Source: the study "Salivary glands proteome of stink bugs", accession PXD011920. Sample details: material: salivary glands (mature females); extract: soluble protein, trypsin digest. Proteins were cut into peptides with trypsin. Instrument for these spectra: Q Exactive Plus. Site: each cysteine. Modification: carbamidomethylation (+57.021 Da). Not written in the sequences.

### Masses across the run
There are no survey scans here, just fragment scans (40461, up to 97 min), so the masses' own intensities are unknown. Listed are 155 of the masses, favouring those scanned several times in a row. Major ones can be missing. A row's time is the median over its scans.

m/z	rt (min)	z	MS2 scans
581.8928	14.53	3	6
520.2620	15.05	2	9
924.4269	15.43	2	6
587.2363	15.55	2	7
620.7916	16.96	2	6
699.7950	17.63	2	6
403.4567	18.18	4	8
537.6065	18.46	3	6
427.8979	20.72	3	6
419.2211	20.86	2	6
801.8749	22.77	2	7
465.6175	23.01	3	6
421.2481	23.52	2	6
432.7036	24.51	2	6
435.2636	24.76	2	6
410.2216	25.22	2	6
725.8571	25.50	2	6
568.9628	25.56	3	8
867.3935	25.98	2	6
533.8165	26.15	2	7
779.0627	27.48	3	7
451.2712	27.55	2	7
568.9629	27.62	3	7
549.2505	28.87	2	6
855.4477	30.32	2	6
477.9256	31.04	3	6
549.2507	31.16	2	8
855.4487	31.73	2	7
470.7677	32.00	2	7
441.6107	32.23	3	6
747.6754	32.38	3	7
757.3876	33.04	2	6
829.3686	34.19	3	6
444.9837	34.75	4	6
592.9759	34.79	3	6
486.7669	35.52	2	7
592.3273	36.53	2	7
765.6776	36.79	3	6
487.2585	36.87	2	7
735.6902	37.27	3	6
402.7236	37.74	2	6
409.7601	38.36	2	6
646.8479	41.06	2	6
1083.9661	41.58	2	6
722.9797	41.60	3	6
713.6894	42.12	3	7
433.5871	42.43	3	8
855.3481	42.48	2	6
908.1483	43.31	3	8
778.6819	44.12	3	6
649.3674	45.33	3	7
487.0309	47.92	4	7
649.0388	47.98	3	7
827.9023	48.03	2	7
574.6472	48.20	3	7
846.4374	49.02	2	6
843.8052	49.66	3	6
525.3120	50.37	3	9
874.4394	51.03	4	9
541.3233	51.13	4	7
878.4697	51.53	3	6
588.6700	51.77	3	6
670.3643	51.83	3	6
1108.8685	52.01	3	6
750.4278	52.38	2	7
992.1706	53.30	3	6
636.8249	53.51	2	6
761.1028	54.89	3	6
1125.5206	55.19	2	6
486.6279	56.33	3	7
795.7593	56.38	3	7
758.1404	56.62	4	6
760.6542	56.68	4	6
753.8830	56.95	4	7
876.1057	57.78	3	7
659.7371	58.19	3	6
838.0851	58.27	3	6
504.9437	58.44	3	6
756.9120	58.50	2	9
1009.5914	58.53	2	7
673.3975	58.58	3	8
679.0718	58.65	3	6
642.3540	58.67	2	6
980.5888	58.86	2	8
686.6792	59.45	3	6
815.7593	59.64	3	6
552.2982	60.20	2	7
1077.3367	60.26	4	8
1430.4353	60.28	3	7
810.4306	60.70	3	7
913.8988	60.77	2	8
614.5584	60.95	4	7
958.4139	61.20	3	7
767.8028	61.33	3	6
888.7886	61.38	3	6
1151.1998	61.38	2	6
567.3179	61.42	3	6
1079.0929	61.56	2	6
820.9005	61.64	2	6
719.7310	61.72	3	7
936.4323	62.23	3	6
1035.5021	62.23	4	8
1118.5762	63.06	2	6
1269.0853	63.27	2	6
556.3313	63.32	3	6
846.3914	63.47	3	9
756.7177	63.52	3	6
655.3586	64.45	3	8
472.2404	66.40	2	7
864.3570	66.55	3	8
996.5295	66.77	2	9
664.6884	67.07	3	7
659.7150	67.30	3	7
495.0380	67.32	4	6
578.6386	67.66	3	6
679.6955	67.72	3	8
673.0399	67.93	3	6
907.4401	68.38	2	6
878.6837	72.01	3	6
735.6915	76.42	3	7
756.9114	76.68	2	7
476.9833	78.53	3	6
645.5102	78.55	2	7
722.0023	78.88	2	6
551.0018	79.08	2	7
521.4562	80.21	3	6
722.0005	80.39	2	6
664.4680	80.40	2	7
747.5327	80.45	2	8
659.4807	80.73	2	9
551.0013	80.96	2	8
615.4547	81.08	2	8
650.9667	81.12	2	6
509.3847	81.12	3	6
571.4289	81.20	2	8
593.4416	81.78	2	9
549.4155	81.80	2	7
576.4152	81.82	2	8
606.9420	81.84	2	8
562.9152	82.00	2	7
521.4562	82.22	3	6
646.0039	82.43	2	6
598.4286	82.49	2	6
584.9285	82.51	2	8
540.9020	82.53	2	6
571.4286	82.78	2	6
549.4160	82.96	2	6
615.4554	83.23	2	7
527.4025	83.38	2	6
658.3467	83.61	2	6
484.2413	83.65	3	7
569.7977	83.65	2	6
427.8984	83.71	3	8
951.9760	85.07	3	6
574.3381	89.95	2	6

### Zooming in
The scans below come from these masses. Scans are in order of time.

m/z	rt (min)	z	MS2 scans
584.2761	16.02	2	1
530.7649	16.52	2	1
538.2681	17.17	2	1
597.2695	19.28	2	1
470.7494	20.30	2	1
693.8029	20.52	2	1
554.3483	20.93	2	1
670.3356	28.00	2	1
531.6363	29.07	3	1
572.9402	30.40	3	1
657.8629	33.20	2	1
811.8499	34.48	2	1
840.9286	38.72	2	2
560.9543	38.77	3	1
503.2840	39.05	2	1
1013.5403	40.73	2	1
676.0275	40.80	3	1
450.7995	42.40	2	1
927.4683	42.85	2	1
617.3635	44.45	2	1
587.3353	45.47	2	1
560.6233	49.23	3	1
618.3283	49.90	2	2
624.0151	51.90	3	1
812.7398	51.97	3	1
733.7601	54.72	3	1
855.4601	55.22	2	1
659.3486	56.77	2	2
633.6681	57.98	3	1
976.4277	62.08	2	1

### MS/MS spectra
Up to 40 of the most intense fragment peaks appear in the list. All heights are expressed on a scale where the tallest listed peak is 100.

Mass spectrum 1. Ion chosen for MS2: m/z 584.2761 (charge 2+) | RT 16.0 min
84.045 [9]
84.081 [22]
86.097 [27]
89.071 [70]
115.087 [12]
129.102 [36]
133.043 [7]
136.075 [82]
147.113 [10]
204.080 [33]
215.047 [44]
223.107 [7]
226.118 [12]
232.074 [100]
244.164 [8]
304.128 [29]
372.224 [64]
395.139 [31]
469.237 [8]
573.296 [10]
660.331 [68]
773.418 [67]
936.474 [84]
Fragment annotation: 84.045 [imm Q-NH3] | 84.081 [imm K-NH3] | 86.097 [imm L/I] | 129.102 [y1-H2O] | 133.043 [imm C(cam)] | 136.075 [imm Y] | 147.113 [y1] | 204.080 [a2] | 226.118 [int. PQ] | 232.074 [b2] | 372.224 [y3] | 395.139 [b3] | 469.237 [y4-NH3] | 573.296 [y5] | 660.331 [y6] | 773.418 [y7] | 936.474 [y8]
Top candidate: ACYLSSNPQK (confident, 99%)

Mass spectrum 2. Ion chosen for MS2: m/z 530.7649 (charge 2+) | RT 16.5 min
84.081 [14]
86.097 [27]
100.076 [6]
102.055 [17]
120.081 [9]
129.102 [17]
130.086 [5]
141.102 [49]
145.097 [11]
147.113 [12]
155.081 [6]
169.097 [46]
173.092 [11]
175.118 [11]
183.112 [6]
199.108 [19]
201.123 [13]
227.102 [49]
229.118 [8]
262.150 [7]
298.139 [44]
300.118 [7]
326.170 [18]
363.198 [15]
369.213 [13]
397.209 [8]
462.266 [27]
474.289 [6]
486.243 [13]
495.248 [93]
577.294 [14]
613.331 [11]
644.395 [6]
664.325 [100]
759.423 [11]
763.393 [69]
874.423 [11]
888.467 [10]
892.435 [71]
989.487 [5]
Fragment annotation: 102.055 [imm E] | 141.102 [a2] | 169.097 [b2] | 175.118 [y1] | 183.112 [int. VT-H2O] | 199.108 [int. PE-CO] | 201.123 [int. VT] | 227.102 [int. PE] | 229.118 [int. EV] | 262.150 [y2] | 298.139 [b3] | 326.170 [int. PEV] | 363.198 [y3] | 369.213 [a4] | 397.209 [b4] | 462.266 [y4] | 486.243 [y9-H2O++] | 495.248 [y9++] | 577.294 [y5] | 664.325 [y6] | 763.393 [y7] | 874.423 [y8-H2O] | 892.435 [y8] | 989.487 [y9]
Top candidate: APEVSDVTSR (confident, 99%)

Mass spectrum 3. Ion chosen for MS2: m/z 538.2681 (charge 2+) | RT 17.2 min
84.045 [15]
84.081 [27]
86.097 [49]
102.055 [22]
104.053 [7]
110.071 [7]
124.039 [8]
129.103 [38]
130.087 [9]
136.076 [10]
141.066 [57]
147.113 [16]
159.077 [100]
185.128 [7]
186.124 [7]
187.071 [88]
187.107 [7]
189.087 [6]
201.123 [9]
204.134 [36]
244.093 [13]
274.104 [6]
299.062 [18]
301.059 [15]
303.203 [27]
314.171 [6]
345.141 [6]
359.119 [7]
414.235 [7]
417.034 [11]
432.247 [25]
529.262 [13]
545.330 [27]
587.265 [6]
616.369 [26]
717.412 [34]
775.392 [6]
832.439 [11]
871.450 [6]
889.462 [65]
Fragment annotation: 84.045 [imm E-H2O] | 84.081 [imm K-NH3] | 86.097 [imm L/I] | 102.055 [imm E] | 129.103 [y1-H2O] | 130.087 [y1-NH3] | 147.113 [y1] | 159.077 [a2] | 185.128 [int. AI] | 186.124 [y2-H2O] | 187.071 [b2] | 187.107 [y2-NH3] | 204.134 [y2] | 244.093 [b3] | 274.104 [int. GDT] | 303.203 [y3] | 314.171 [int. AIE] | 345.141 [int. GDTA] | 359.119 [b4] | 414.235 [y4-H2O] | 432.247 [y4] | 529.262 [parent-H2O++] | 545.330 [y5] | 616.369 [y6] | 717.412 [y7] | 832.439 [y8] | 871.450 [y9-H2O] | 889.462 [y9]
Top candidate: GEGDTAIEVGK (confident, 99%)

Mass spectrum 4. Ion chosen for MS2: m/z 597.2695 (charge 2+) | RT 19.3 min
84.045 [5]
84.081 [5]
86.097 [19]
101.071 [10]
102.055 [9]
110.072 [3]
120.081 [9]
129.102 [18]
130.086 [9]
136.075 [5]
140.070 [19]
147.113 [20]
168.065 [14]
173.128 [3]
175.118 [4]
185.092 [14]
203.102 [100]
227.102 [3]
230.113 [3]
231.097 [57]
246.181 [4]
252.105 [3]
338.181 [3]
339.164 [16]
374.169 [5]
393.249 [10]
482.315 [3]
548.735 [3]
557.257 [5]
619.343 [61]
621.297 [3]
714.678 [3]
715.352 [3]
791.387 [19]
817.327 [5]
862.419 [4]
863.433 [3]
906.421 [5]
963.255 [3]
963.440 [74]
Fragment annotation: 84.045 [imm E-H2O] | 84.081 [imm K-NH3] | 102.055 [imm E] | 120.081 [imm F] | 129.102 [y1-H2O] | 130.086 [y1-NH3] | 147.113 [y1] | 203.102 [a2] | 227.102 [int. PE] | 231.097 [b2] | 246.181 [y2] | 374.169 [int. PEF] | 393.249 [y3] | 619.343 [y5] | 791.387 [y7] | 906.421 [y8] | 963.440 [y9]
Top candidate: TEGDGDPEFVK (confident, 99%)

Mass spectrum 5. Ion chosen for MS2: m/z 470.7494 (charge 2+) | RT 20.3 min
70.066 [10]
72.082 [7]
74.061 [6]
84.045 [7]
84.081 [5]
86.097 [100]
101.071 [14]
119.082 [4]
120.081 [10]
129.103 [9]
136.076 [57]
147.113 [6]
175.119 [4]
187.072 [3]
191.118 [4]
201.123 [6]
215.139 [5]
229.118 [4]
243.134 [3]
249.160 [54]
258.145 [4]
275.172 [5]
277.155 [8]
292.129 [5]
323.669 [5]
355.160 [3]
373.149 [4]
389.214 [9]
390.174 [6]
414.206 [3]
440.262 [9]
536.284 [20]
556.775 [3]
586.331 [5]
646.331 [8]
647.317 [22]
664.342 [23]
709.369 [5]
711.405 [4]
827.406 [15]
Fragment annotation: 84.045 [imm Q-NH3] | 84.081 [imm K-NH3] | 86.097 [imm L/I] | 101.071 [imm Q] | 120.081 [imm F] | 129.103 [y1-H2O] | 136.076 [imm Y] | 147.113 [y1] | 249.160 [a2] | 258.145 [y2-NH3] | 275.172 [y2] | 277.155 [b2] | 292.129 [int. YQ] | 389.214 [y3] | 414.206 [y6++] | 536.284 [y4] | 647.317 [y5-NH3] | 664.342 [y5] | 827.406 [y6]
Top candidate: LYQFNQK (confident, 99%)

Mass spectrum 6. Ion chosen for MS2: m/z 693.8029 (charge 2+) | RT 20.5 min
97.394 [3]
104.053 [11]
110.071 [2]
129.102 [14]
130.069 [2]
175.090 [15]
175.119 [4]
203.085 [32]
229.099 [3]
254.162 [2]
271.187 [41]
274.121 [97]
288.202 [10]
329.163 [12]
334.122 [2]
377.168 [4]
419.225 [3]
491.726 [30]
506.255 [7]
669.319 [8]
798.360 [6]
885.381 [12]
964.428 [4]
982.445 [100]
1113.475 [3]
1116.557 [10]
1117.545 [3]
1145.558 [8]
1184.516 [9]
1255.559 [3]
Fragment annotation: 104.053 [imm M] | 129.102 [y1-H2O] | 175.090 [a2] | 203.085 [b2] | 229.099 [int. MP] | 274.121 [b3] | 419.225 [y5] | 491.726 [y10++] | 506.255 [y6] | 669.319 [y7] | 798.360 [y8] | 964.428 [y10-H2O] | 982.445 [y10] | 1113.475 [y11] | 1184.516 [y12] | 1255.559 [y13]
Top candidate: MAAMPSEYSGGGTK (confident, 99%)

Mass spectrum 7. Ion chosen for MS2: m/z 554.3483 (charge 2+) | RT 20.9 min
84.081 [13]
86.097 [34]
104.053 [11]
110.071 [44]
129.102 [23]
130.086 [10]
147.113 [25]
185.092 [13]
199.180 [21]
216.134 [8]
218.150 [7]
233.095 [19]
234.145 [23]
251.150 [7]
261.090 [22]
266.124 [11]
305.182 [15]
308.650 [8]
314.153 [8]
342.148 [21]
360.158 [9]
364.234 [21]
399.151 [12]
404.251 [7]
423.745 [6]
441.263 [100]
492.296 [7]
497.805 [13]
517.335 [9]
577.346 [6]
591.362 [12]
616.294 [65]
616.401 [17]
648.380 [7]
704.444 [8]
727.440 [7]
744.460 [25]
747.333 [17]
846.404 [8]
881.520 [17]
Fragment annotation: 84.081 [imm K-NH3] | 86.097 [imm L/I] | 110.071 [imm H] | 129.102 [y1-H2O] | 130.086 [y1-NH3] | 147.113 [y1] | 199.180 [a2] | 216.134 [y2-H2O] | 234.145 [y2] | 251.150 [int. LH] | 266.124 [int. HQ] | 305.182 [y3] | 364.234 [b3] | 404.251 [y4] | 441.263 [y8++] | 492.296 [b4] | 497.805 [y9++] | 517.335 [y5] | 591.362 [b5] | 616.401 [y6] | 704.444 [b6] | 727.440 [y7-NH3] | 744.460 [y7] | 881.520 [y8]
Top candidate: LLHQVLVASK (confident, 99%)

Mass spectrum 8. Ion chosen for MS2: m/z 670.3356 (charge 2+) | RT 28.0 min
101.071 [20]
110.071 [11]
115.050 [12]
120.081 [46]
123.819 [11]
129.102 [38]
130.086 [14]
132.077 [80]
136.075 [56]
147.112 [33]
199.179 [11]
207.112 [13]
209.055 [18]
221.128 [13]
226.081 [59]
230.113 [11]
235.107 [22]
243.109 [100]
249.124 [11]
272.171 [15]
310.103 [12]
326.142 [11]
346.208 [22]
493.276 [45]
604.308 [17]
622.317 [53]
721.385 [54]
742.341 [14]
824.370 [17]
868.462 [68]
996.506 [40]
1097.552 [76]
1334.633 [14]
Fragment annotation: 101.071 [imm Q] | 120.081 [imm F] | 129.102 [y1-H2O] | 130.086 [y1-NH3] | 147.112 [y1] | 226.081 [b2-NH3] | 230.113 [int. QT] | 243.109 [b2] | 326.142 [b3-H2O] | 346.208 [y3] | 493.276 [y4] | 604.308 [y5-H2O] | 622.317 [y5] | 721.385 [y6] | 868.462 [y7] | 996.506 [y8] | 1097.552 [y9]
Top candidate: NQTQFVEFAQK (confident, 99%)

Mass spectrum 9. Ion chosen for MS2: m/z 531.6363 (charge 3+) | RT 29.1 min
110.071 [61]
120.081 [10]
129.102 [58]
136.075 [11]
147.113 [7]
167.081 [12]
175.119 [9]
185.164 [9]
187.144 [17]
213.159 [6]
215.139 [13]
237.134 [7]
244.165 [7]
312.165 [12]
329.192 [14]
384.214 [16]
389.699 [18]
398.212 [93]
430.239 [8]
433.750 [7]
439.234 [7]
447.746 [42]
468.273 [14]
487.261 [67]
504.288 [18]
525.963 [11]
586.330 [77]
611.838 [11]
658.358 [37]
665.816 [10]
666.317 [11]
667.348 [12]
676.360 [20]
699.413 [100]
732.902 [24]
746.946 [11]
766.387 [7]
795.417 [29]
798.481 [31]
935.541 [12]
Fragment annotation: 110.071 [imm H] | 175.119 [y1] | 185.164 [int. VL-CO] | 213.159 [int. VL] | 237.134 [int. VH] | 312.165 [y3-NH3] | 329.192 [y3] | 389.699 [b7-NH3++] | 398.212 [b7++] | 430.239 [y4] | 439.234 [b8-NH3++] | 447.746 [b8++] | 468.273 [y9++] | 487.261 [y5] | 504.288 [b9++] | 525.963 [parent-NH3+++] | 586.330 [y6] | 611.838 [y12++] | 658.358 [b6] | 667.348 [y13-H2O++] | 676.360 [y13++] | 699.413 [y7] | 732.902 [y14++] | 795.417 [b7] | 798.481 [y8] | 935.541 [y9]
Top candidate: KLEMGVHVLVGTPGR (confident, 99%)

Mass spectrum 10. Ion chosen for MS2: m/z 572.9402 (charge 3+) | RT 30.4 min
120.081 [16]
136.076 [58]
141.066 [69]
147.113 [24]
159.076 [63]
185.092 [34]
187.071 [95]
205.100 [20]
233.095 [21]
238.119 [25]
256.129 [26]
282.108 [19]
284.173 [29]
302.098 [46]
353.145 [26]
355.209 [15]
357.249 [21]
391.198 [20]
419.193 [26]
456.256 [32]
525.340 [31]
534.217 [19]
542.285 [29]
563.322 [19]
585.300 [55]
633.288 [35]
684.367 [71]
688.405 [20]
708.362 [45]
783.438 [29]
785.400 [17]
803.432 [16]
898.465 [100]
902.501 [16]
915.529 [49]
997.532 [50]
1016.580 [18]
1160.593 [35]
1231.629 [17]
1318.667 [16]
Fragment annotation: 136.076 [imm Y] | 147.113 [y1] | 159.076 [a2] | 185.092 [int. PS] | 187.071 [b2] | 238.119 [int. PSA-H2O] | 256.129 [int. PSA] | 284.173 [y2] | 302.098 [b3] | 355.209 [y3] | 419.193 [int. PSAY] | 456.256 [y4] | 585.300 [y5] | 633.288 [int. PSAYVD] | 684.367 [y6] | 708.362 [y13++] | 783.438 [y7] | 898.465 [y8] | 997.532 [y9] | 1160.593 [y10] | 1231.629 [y11] | 1318.667 [y12]
Top candidate: ADDPSAYVDVVETAHK (confident, 99%)

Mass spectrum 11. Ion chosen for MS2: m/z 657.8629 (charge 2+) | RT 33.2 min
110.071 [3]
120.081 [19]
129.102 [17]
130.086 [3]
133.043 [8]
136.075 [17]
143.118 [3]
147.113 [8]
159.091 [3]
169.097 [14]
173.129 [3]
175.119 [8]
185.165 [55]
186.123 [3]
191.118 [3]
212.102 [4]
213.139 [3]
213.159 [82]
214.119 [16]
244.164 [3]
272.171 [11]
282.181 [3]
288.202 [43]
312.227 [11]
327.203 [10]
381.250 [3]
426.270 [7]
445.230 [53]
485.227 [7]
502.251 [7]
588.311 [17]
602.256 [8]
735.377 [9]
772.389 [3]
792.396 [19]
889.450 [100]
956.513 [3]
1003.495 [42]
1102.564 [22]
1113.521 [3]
Fragment annotation: 120.081 [imm F] | 175.119 [y1] | 185.165 [a2] | 186.123 [int. VN-CO] | 212.102 [int. NP] | 213.159 [b2] | 214.119 [int. VN] | 312.227 [b3] | 327.203 [int. LVN] | 426.270 [b4] | 445.230 [y8++] | 502.251 [y9++] | 588.311 [y5] | 735.377 [y6] | 792.396 [y7] | 889.450 [y8] | 1003.495 [y9] | 1102.564 [y10]
Top candidate: VLVNPGFGQD(+14.02)VR (likely, 65%); VLVNPGFGQDVR(+14.02) (unlikely, 15%)

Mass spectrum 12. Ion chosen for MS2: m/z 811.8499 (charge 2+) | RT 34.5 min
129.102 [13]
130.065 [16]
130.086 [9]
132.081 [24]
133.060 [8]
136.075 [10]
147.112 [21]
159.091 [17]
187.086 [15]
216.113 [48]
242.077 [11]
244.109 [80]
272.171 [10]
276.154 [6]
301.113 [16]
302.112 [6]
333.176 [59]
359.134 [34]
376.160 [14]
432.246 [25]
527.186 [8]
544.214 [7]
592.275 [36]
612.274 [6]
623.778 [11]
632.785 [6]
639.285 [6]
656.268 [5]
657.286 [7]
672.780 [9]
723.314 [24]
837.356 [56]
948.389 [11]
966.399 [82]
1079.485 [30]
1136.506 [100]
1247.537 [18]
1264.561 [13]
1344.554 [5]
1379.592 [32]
Fragment annotation: 129.102 [y1-H2O] | 130.086 [y1-NH3] | 147.112 [y1] | 159.091 [imm W] | 216.113 [a2] | 244.109 [b2] | 276.154 [y2] | 301.113 [int. DQG] | 302.112 [int. WD] | 333.176 [y3] | 359.134 [b3] | 432.246 [y4] | 527.186 [b5-NH3] | 544.214 [b5] | 592.275 [y5] | 623.778 [y11-H2O++] | 632.785 [y11++] | 639.285 [b6-H2O] | 723.314 [y6] | 837.356 [y7] | 948.389 [y8-H2O] | 966.399 [y8] | 1079.485 [y9] | 1136.506 [y10] | 1247.537 [y11-NH3] | 1264.561 [y11] | 1379.592 [y12]
Top candidate: GWDQGLENMCVGEK (confident, 99%)

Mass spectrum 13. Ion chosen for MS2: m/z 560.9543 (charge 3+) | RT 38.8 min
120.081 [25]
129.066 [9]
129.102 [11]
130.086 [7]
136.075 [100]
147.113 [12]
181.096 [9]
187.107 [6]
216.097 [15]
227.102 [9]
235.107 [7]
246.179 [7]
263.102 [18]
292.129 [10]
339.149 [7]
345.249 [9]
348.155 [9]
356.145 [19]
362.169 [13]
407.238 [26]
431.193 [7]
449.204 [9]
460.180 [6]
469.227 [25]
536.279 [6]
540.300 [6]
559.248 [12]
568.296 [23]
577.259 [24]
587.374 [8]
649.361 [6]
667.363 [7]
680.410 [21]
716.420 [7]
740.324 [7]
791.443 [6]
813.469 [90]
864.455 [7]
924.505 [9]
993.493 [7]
Fragment annotation: 120.081 [imm F] | 129.102 [y1-H2O] | 130.086 [y1-NH3] | 136.075 [imm Y] | 147.113 [y1] | 187.107 [int. VS] | 216.097 [int. SQ] | 227.102 [int. PE] | 235.107 [a2] | 246.179 [y2] | 263.102 [b2] | 292.129 [int. QY] | 345.249 [y3] | 356.145 [int. PEE] | 362.169 [b3] | 407.238 [y7++] | 431.193 [b4-H2O] | 449.204 [b4] | 469.227 [int. PEEI] | 559.248 [b5-H2O] | 568.296 [int. PEEIV] | 577.259 [b5] | 587.374 [y5] | 667.363 [int. PEEIVV] | 716.420 [y6] | 740.324 [b6] | 813.469 [y7] | 924.505 [y8-NH3]
Top candidate: FDVSQYQPEEIVVK (confident, 99%)
Further peaks fit a co-eluting peptide: GIHVEVSAAELNTLQPIHVSK, 4+, precursor 561.31. Ions: 536.279 [b5] | 680.410 [y6] | 864.455 [b9] | 993.493 [b10]

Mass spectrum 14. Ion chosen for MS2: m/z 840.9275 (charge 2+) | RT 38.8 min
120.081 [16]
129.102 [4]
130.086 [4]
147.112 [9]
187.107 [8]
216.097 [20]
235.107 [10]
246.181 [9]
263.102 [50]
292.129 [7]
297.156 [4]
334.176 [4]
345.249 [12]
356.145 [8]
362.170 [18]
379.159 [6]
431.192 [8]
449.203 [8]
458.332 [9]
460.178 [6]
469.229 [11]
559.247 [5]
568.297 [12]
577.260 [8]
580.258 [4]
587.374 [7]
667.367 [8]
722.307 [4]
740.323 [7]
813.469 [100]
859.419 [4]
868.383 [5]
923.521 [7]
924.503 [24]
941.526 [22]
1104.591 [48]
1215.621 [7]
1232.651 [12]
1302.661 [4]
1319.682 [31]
The same neutral mass as scan 13, in a different charge state and at about the same time. Recurring here: that scan's b4, b5, b6, y1, y2, y3, y5 and y7.
Fragment annotation: 120.081 [imm F] | 129.102 [y1-H2O] | 130.086 [y1-NH3] | 147.112 [y1] | 187.107 [int. VS] | 216.097 [int. SQ] | 235.107 [a2] | 246.181 [y2] | 263.102 [b2] | 292.129 [int. QY] | 334.176 [a3] | 345.249 [y3] | 356.145 [int. PEE] | 362.170 [b3] | 379.159 [int. SQY] | 431.192 [b4-H2O] | 449.203 [b4] | 458.332 [y4] | 469.229 [int. PEEI] | 559.247 [b5-H2O] | 568.297 [int. PEEIV] | 577.260 [b5] | 587.374 [y5] | 667.367 [int. PEEIVV] | 722.307 [b6-H2O] | 740.323 [b6] | 813.469 [y7] | 868.383 [b7] | 923.521 [y8-H2O] | 924.503 [y8-NH3] | 941.526 [y8] | 1104.591 [y9] | 1215.621 [y10-NH3] | 1232.651 [y10] | 1302.661 [y11-NH3] | 1319.682 [y11]
Top candidate: FDVSQYQPEEIVVK (confident, 99%)

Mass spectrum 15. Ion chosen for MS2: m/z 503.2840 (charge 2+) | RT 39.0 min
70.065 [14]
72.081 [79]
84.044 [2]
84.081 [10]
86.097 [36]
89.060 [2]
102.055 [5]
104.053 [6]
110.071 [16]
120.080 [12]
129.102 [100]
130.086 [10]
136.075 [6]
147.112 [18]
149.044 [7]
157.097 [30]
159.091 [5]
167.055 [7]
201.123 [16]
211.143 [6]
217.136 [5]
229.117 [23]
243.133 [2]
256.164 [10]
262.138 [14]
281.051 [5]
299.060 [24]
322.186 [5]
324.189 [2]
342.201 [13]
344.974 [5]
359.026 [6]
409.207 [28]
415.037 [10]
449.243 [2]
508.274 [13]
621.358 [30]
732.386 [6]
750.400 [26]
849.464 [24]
Fragment annotation: 72.081 [imm V] | 84.044 [imm E-H2O] | 84.081 [imm K-NH3] | 86.097 [imm L/I] | 102.055 [imm E] | 120.080 [imm F] | 129.102 [a2] | 130.086 [y1-NH3] | 147.112 [y1] | 157.097 [b2] | 201.123 [int. VE-CO] | 229.117 [int. VE] | 243.133 [int. EL] | 256.164 [b3] | 262.138 [y2] | 324.189 [int. VEL-H2O] | 342.201 [int. VEL] | 409.207 [y3] | 508.274 [y4] | 621.358 [y5] | 732.386 [y6-H2O] | 750.400 [y6] | 849.464 [y7]
Top candidate: GVVELVFDK (confident, 99%)

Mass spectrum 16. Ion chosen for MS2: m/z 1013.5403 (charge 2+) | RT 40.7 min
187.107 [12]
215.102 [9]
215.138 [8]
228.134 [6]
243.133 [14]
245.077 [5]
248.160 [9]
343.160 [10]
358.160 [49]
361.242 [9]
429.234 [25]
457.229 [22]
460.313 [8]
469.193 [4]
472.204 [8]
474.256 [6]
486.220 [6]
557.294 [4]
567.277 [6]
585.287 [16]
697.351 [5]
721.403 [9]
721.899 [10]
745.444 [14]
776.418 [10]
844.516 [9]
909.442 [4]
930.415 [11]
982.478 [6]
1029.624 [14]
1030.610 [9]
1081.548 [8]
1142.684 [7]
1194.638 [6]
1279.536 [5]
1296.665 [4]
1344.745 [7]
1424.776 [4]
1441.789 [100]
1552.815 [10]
Fragment annotation: 187.107 [int. DV-CO] | 215.102 [int. DV] | 215.138 [a2] | 228.134 [int. VQ] | 243.133 [b2] | 245.077 [int. ED] | 248.160 [y2] | 343.160 [int. DVQ] | 358.160 [b3] | 361.242 [y3] | 429.234 [a4] | 457.229 [b4] | 460.313 [y4] | 472.204 [int. EDVQ] | 557.294 [a5] | 567.277 [b5-H2O] | 585.287 [b5] | 721.403 [y14++] | 721.899 [y14++ isotope] | 745.444 [y7] | 776.418 [y15-H2O++] | 844.516 [y8] | 1142.684 [y11] | 1344.745 [y13] | 1424.776 [y14-NH3] | 1441.789 [y14] | 1552.815 [y15-NH3]
Top candidate: LEDVQPSDLGQVGEVVITK (confident, 99%)

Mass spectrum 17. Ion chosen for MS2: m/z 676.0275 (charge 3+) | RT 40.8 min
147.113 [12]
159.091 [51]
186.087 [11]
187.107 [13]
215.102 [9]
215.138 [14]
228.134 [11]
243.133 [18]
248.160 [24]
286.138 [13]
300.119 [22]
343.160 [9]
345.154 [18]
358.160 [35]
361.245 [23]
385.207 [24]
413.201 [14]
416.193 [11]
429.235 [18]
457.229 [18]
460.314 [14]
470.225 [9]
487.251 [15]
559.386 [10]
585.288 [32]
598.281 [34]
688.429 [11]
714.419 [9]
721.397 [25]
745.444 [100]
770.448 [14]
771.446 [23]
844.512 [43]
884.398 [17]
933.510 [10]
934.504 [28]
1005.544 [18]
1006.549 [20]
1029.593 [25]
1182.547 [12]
Same neutral mass as scan 16, in a different charge state and at about the same time. The peaks in common include scan 16's b4, b5, y2, y3, y4, y7, y8 and y14++.
Fragment annotation: 147.113 [y1] | 186.087 [int. GQ] | 187.107 [int. DV-CO] | 215.102 [int. DV] | 215.138 [a2] | 228.134 [int. VQ] | 243.133 [b2] | 248.160 [y2] | 286.138 [int. DLG] | 300.119 [int. PSD] | 343.160 [int. DVQ] | 358.160 [b3] | 361.245 [y3] | 385.207 [int. VGEV] | 413.201 [int. PSDL] | 429.235 [a4] | 457.229 [b4] | 460.314 [y4] | 470.225 [int. PSDLG] | 559.386 [y5] | 585.288 [b5] | 598.281 [int. PSDLGQ] | 688.429 [y6] | 721.397 [y14++] | 745.444 [y7] | 844.512 [y8] | 884.398 [b8] | 1029.593 [y10]
Top candidate: LEDVQPSDLGQVGEVVITK (confident, 99%)

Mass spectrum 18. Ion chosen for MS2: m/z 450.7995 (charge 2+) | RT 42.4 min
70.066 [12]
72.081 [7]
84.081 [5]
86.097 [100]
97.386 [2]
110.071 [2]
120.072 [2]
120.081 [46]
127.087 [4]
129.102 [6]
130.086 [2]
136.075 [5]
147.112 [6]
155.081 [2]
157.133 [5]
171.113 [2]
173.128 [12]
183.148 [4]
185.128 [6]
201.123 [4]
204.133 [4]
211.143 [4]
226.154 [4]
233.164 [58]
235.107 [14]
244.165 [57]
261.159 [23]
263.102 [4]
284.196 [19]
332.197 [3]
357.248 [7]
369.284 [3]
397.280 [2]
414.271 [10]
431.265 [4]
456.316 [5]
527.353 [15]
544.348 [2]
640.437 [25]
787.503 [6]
Fragment annotation: 70.066 [imm P] | 72.081 [imm V] | 84.081 [imm K-NH3] | 86.097 [imm L/I] | 120.081 [imm F] | 129.102 [y1-H2O] | 130.086 [y1-NH3] | 147.112 [y1] | 157.133 [int. LA-CO] | 171.113 [int. AV] | 183.148 [int. IP-CO] | 185.128 [int. LA] | 211.143 [int. IP] | 226.154 [y2-H2O] | 233.164 [a2] | 244.165 [y2] | 261.159 [b2] | 284.196 [int. LAV] | 332.197 [int. FLA] | 357.248 [y3] | 397.280 [int. LAVI] | 431.265 [int. FLAV] | 456.316 [y4] | 527.353 [y5] | 544.348 [b5] | 640.437 [y6] | 787.503 [y7]
Top candidate: LFLAVIPK (confident, 99%)

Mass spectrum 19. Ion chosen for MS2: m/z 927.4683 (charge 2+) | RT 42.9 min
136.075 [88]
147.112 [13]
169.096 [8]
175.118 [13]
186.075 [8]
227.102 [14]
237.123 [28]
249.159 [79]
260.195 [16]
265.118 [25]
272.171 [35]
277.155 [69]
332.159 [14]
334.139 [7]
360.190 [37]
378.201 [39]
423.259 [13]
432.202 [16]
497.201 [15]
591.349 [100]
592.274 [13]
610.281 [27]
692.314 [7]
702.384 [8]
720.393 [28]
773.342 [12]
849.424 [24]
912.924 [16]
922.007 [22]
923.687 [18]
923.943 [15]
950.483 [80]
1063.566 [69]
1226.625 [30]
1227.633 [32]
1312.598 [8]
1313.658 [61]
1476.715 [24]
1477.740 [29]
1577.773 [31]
Fragment annotation: 136.075 [imm Y] | 147.112 [y1] | 169.096 [int. PA] | 227.102 [int. EP] | 237.123 [int. YT-CO] | 249.159 [a2] | 260.195 [y2] | 265.118 [int. YT] | 277.155 [b2] | 332.159 [int. PAY] | 360.190 [b3-H2O] | 378.201 [b3] | 423.259 [y3] | 591.349 [y5] | 610.281 [b5-H2O] | 702.384 [y6-H2O] | 720.393 [y6] | 773.342 [b6-H2O] | 849.424 [y7] | 950.483 [y8] | 1063.566 [y9] | 1226.625 [y10] | 1227.633 [y10 isotope] | 1313.658 [y11] | 1476.715 [y12] | 1577.773 [y13]
Top candidate: IYTYSYLTEEPAYLK (confident, 99%)

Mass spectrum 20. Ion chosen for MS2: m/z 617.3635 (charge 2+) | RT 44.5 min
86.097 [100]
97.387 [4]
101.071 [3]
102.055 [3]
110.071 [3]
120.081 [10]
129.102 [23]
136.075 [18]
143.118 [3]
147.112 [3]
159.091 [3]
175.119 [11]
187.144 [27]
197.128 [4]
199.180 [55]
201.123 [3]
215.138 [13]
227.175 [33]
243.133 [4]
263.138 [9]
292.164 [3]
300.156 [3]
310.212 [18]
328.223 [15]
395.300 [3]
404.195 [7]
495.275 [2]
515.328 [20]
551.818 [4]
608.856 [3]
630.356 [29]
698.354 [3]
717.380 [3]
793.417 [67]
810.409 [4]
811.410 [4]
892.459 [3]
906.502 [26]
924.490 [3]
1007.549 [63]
Fragment annotation: 86.097 [imm L/I] | 101.071 [imm Q] | 136.075 [imm Y] | 175.119 [y1] | 187.144 [int. LT-CO] | 197.128 [int. LT-H2O] | 199.180 [a2] | 215.138 [int. LT] | 227.175 [b2] | 310.212 [b3-H2O] | 328.223 [b3] | 495.275 [y8-H2O++] | 515.328 [y4] | 551.818 [y9-H2O++] | 630.356 [y5] | 793.417 [y6] | 906.502 [y7] | 1007.549 [y8]
Top candidate: LLTLYDVQLR (probable, 95%)

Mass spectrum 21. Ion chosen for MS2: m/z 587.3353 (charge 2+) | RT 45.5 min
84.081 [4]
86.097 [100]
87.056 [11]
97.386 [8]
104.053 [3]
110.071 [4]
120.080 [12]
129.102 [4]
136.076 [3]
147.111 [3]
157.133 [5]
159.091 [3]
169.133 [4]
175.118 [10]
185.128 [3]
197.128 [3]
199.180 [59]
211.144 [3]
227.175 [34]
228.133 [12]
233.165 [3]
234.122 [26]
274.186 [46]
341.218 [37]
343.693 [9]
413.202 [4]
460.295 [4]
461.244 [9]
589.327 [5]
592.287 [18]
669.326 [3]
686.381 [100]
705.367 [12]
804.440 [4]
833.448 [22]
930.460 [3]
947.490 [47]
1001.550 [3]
Fragment annotation: 86.097 [imm L/I] | 87.056 [imm N] | 120.080 [imm F] | 175.118 [y1] | 199.180 [a2] | 227.175 [b2] | 228.133 [int. LN] | 274.186 [y2] | 341.218 [b3] | 343.693 [y6++] | 413.202 [int. PSLD] | 589.327 [y5] | 686.381 [y6] | 833.448 [y7] | 930.460 [y8-NH3] | 947.490 [y8]
Top candidate: LLNFPSLDVR (confident, 99%)

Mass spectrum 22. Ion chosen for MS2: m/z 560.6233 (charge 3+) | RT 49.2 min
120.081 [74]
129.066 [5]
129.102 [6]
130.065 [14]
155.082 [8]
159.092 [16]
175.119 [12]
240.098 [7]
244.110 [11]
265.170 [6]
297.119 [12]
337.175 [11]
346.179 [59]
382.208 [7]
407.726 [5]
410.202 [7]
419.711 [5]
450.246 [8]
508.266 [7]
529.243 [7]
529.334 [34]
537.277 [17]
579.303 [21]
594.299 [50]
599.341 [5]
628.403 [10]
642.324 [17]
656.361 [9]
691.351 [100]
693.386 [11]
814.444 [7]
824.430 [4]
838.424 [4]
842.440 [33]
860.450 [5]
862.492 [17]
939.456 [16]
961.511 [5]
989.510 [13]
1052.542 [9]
Fragment annotation: 120.081 [imm F] | 129.066 [int. GA] | 155.082 [int. PG] | 159.092 [imm W] | 175.119 [y1] | 244.110 [int. GW] | 337.175 [y7-H2O++] | 346.179 [y7++] | 419.711 [y8++] | 450.246 [y4] | 537.277 [y5] | 594.299 [y6] | 599.341 [b5] | 656.361 [b6] | 691.351 [y7] | 814.444 [a7] | 824.430 [b7-H2O] | 838.424 [y8] | 842.440 [b7] | 961.511 [a8] | 989.510 [b8]
Top candidate: KLDLEGWFPGSGAFR (confident, 99%)

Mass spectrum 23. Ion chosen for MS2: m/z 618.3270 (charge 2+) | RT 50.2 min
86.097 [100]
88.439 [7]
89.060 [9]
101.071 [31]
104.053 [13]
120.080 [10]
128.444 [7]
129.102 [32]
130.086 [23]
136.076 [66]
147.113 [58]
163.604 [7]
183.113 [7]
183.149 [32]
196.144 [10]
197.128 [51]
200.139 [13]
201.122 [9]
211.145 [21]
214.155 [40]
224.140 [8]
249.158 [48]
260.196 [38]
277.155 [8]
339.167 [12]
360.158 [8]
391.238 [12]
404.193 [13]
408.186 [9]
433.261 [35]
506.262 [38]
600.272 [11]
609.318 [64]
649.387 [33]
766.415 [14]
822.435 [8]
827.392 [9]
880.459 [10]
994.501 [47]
Fragment annotation: 86.097 [imm L/I] | 101.071 [a1] | 104.053 [imm M] | 120.080 [imm F] | 129.102 [y1-H2O] | 130.086 [y1-NH3] | 147.113 [y1] | 214.155 [a2] | 224.140 [b2-H2O] | 260.196 [y2] | 339.167 [b3-NH3] | 360.158 [int. LDM] | 391.238 [y3] | 506.262 [y4] | 600.272 [b5-NH3] | 609.318 [parent-H2O++] | 766.415 [y6] | 880.459 [y7] | 994.501 [y8]
Top candidate: QLNNFLDMLK (confident, 98%)

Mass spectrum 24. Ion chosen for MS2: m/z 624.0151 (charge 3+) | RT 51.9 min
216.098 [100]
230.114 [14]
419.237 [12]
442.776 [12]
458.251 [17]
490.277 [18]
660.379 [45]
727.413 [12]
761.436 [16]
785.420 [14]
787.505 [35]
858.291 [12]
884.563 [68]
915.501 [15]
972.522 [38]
Fragment annotation: 216.098 [int. GTG] | 230.114 [b2] | 419.237 [y3] | 458.251 [y9++] | 490.277 [y4] | 660.379 [y6] | 761.436 [y7] | 785.420 [b7] | 915.501 [y9] | 972.522 [y10]
Top candidate: TQTPIIMIGPGTGLAPFR (probable, 90%)

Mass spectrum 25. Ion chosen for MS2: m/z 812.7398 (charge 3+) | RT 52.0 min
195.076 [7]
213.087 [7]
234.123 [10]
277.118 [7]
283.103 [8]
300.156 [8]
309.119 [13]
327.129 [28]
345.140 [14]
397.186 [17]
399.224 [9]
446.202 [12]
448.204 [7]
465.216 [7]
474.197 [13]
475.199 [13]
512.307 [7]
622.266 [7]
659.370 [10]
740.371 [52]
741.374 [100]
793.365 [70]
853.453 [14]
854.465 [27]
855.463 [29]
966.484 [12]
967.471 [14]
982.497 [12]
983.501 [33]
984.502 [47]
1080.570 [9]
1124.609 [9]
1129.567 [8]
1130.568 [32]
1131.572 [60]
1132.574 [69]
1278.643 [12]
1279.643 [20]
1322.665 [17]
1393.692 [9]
Fragment annotation: 397.186 [y8++] | 399.224 [b4] | 512.307 [b5] | 622.266 [y6-NH3] | 659.370 [b6] | 793.365 [y8]
Top candidate: VLDALFPCVQGGTTAIPGAFGCGK (possible, 60%)

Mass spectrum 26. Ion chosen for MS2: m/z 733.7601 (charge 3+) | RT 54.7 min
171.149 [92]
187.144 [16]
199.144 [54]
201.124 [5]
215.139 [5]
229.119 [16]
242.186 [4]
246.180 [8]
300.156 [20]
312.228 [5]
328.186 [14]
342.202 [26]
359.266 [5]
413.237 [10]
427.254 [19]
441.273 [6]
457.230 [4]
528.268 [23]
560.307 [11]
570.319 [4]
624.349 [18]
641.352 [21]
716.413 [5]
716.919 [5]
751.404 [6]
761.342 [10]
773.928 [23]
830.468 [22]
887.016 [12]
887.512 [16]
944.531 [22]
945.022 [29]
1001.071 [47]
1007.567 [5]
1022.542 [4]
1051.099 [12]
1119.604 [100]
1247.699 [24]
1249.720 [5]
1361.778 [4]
Fragment annotation: 171.149 [a2] | 187.144 [int. TI-CO] | 199.144 [b2] | 201.124 [int. ID-CO] | 215.139 [int. TI] | 229.119 [int. ID] | 242.186 [int. IK] | 246.180 [y2] | 300.156 [int. IDA] | 312.228 [b3] | 328.186 [int. VID] | 342.202 [int. IDL] | 359.266 [y3] | 413.237 [int. LIDA] | 427.254 [b4] | 441.273 [int. VIDL] | 457.230 [int. DLID] | 560.307 [y10++] | 624.349 [y11++] | 716.413 [y13++] | 716.919 [y13++ isotope] | 751.404 [y6] | 773.928 [y14++] | 830.468 [y15++] | 887.016 [y16++] | 887.512 [y16++ isotope] | 944.531 [y17++] | 1001.071 [y18++] | 1022.542 [y9] | 1119.604 [y10] | 1247.699 [y11]
Top candidate: VVIDLIDAIKPGTINYDLVK (confident, 99%)

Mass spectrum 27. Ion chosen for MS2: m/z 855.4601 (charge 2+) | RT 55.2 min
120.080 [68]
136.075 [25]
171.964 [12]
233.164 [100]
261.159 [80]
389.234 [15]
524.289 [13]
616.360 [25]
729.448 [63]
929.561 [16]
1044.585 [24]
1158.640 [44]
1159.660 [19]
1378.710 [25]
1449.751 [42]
Fragment annotation: 120.080 [imm F] | 136.075 [imm Y] | 233.164 [a2] | 261.159 [b2] | 389.234 [y3] | 616.360 [y5] | 729.448 [y6] | 929.561 [y8] | 1044.585 [y9] | 1158.640 [y10] | 1378.710 [y12] | 1449.751 [y13]
Top candidate: LFAGYNDSIINLLEK (confident, 99%)

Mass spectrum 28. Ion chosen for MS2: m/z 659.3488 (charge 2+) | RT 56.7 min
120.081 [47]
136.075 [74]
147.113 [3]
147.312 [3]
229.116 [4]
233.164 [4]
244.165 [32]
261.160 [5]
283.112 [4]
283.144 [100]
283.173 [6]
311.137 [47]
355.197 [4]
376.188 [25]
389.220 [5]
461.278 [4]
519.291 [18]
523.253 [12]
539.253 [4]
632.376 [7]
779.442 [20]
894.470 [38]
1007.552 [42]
Fragment annotation: 120.081 [imm F] | 136.075 [imm Y] | 147.113 [y1] | 229.116 [int. ID] | 233.164 [int. FI-CO] | 244.165 [y2] | 261.160 [int. FI] | 283.144 [a2] | 311.137 [b2] | 355.197 [y3-NH3] | 376.188 [int. FID] | 389.220 [int. IFQ] | 519.291 [y4] | 523.253 [int. FIDF] | 539.253 [b4] | 632.376 [y5] | 779.442 [y6] | 894.470 [y7] | 1007.552 [y8]
Top candidate: YFIDFIFQPK (confident, 99%)

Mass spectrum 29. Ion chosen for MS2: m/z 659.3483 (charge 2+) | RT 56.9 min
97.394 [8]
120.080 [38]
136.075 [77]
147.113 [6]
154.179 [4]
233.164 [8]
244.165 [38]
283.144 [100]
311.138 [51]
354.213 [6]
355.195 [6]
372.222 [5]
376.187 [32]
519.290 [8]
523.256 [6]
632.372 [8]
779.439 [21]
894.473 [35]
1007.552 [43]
The same precursor as scan 28 and at about the same time. Shared peaks include that scan's b2, y1, y2, y4, y5, y6, y7 and y8.
Fragment annotation: 120.080 [imm F] | 136.075 [imm Y] | 147.113 [y1] | 244.165 [y2] | 283.144 [a2] | 311.138 [b2] | 354.213 [y3-H2O] | 355.195 [y3-NH3] | 372.222 [y3] | 376.187 [int. FID] | 519.290 [y4] | 523.256 [int. FIDF] | 632.372 [y5] | 779.439 [y6] | 894.473 [y7] | 1007.552 [y8]
Top candidate: YFIDFIFQPK (confident, 99%)

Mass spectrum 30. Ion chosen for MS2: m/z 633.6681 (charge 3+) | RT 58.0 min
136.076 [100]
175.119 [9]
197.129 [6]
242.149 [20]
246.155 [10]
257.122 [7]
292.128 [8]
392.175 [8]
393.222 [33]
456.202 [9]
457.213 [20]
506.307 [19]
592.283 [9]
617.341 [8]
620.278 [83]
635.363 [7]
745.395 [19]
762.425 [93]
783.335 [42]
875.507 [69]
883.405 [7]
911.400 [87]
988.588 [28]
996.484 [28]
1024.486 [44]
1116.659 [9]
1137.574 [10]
Fragment annotation: 175.119 [y1] | 456.202 [y7++] | 745.395 [b6-NH3] | 762.425 [b6] | 875.507 [b7] | 911.400 [y7] | 988.588 [b8] | 1024.486 [y8] | 1137.574 [y9]
Top candidate: LRFM(+15.99)VVLIDDFEVMR (possible, 60%)

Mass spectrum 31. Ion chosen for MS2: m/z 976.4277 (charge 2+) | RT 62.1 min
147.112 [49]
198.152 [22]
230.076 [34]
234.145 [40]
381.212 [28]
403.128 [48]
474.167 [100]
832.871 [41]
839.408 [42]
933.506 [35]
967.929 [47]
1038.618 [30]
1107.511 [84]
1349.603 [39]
Fragment annotation: 147.112 [y1] | 230.076 [int. DN] | 234.145 [y2] | 381.212 [y3] | 403.128 [b3] | 474.167 [b4] | 839.408 [y7] | 1107.511 [y9]
Top candidate: (+42.01)-MDNAEEIMHSLEEFSK (probable, 90%)

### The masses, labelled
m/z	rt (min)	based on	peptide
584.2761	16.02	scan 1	ACYLSSNPQK
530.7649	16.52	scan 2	APEVSDVTSR
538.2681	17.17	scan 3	GEGDTAIEVGK
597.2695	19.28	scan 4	TEGDGDPEFVK
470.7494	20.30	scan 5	LYQFNQK
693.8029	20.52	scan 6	MAAMPSEYSGGGTK
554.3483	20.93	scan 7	LLHQVLVASK
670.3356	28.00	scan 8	NQTQFVEFAQK
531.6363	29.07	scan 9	KLEMGVHVLVGTPGR
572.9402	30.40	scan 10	ADDPSAYVDVVETAHK
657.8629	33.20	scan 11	VLVNPGFGQD(+14.02)VR (uncertain)
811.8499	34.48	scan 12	GWDQGLENMCVGEK
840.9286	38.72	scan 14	FDVSQYQPEEIVVK
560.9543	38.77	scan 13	FDVSQYQPEEIVVK
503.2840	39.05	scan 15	GVVELVFDK
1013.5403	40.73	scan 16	LEDVQPSDLGQVGEVVITK
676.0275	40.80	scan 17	LEDVQPSDLGQVGEVVITK
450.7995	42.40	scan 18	LFLAVIPK
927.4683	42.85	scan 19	IYTYSYLTEEPAYLK
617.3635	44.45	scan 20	LLTLYDVQLR
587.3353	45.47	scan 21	LLNFPSLDVR
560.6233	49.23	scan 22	KLDLEGWFPGSGAFR
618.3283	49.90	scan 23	QLNNFLDMLK
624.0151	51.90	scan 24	TQTPIIMIGPGTGLAPFR
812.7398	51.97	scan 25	VLDALFPCVQGGTTAIPGAFGCGK (uncertain)
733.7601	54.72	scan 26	VVIDLIDAIKPGTINYDLVK
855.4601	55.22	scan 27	LFAGYNDSIINLLEK
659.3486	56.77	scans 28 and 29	YFIDFIFQPK
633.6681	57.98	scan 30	LRFM(+15.99)VVLIDDFEVMR (uncertain)
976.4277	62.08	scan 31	(+42.01)-MDNAEEIMHSLEEFSK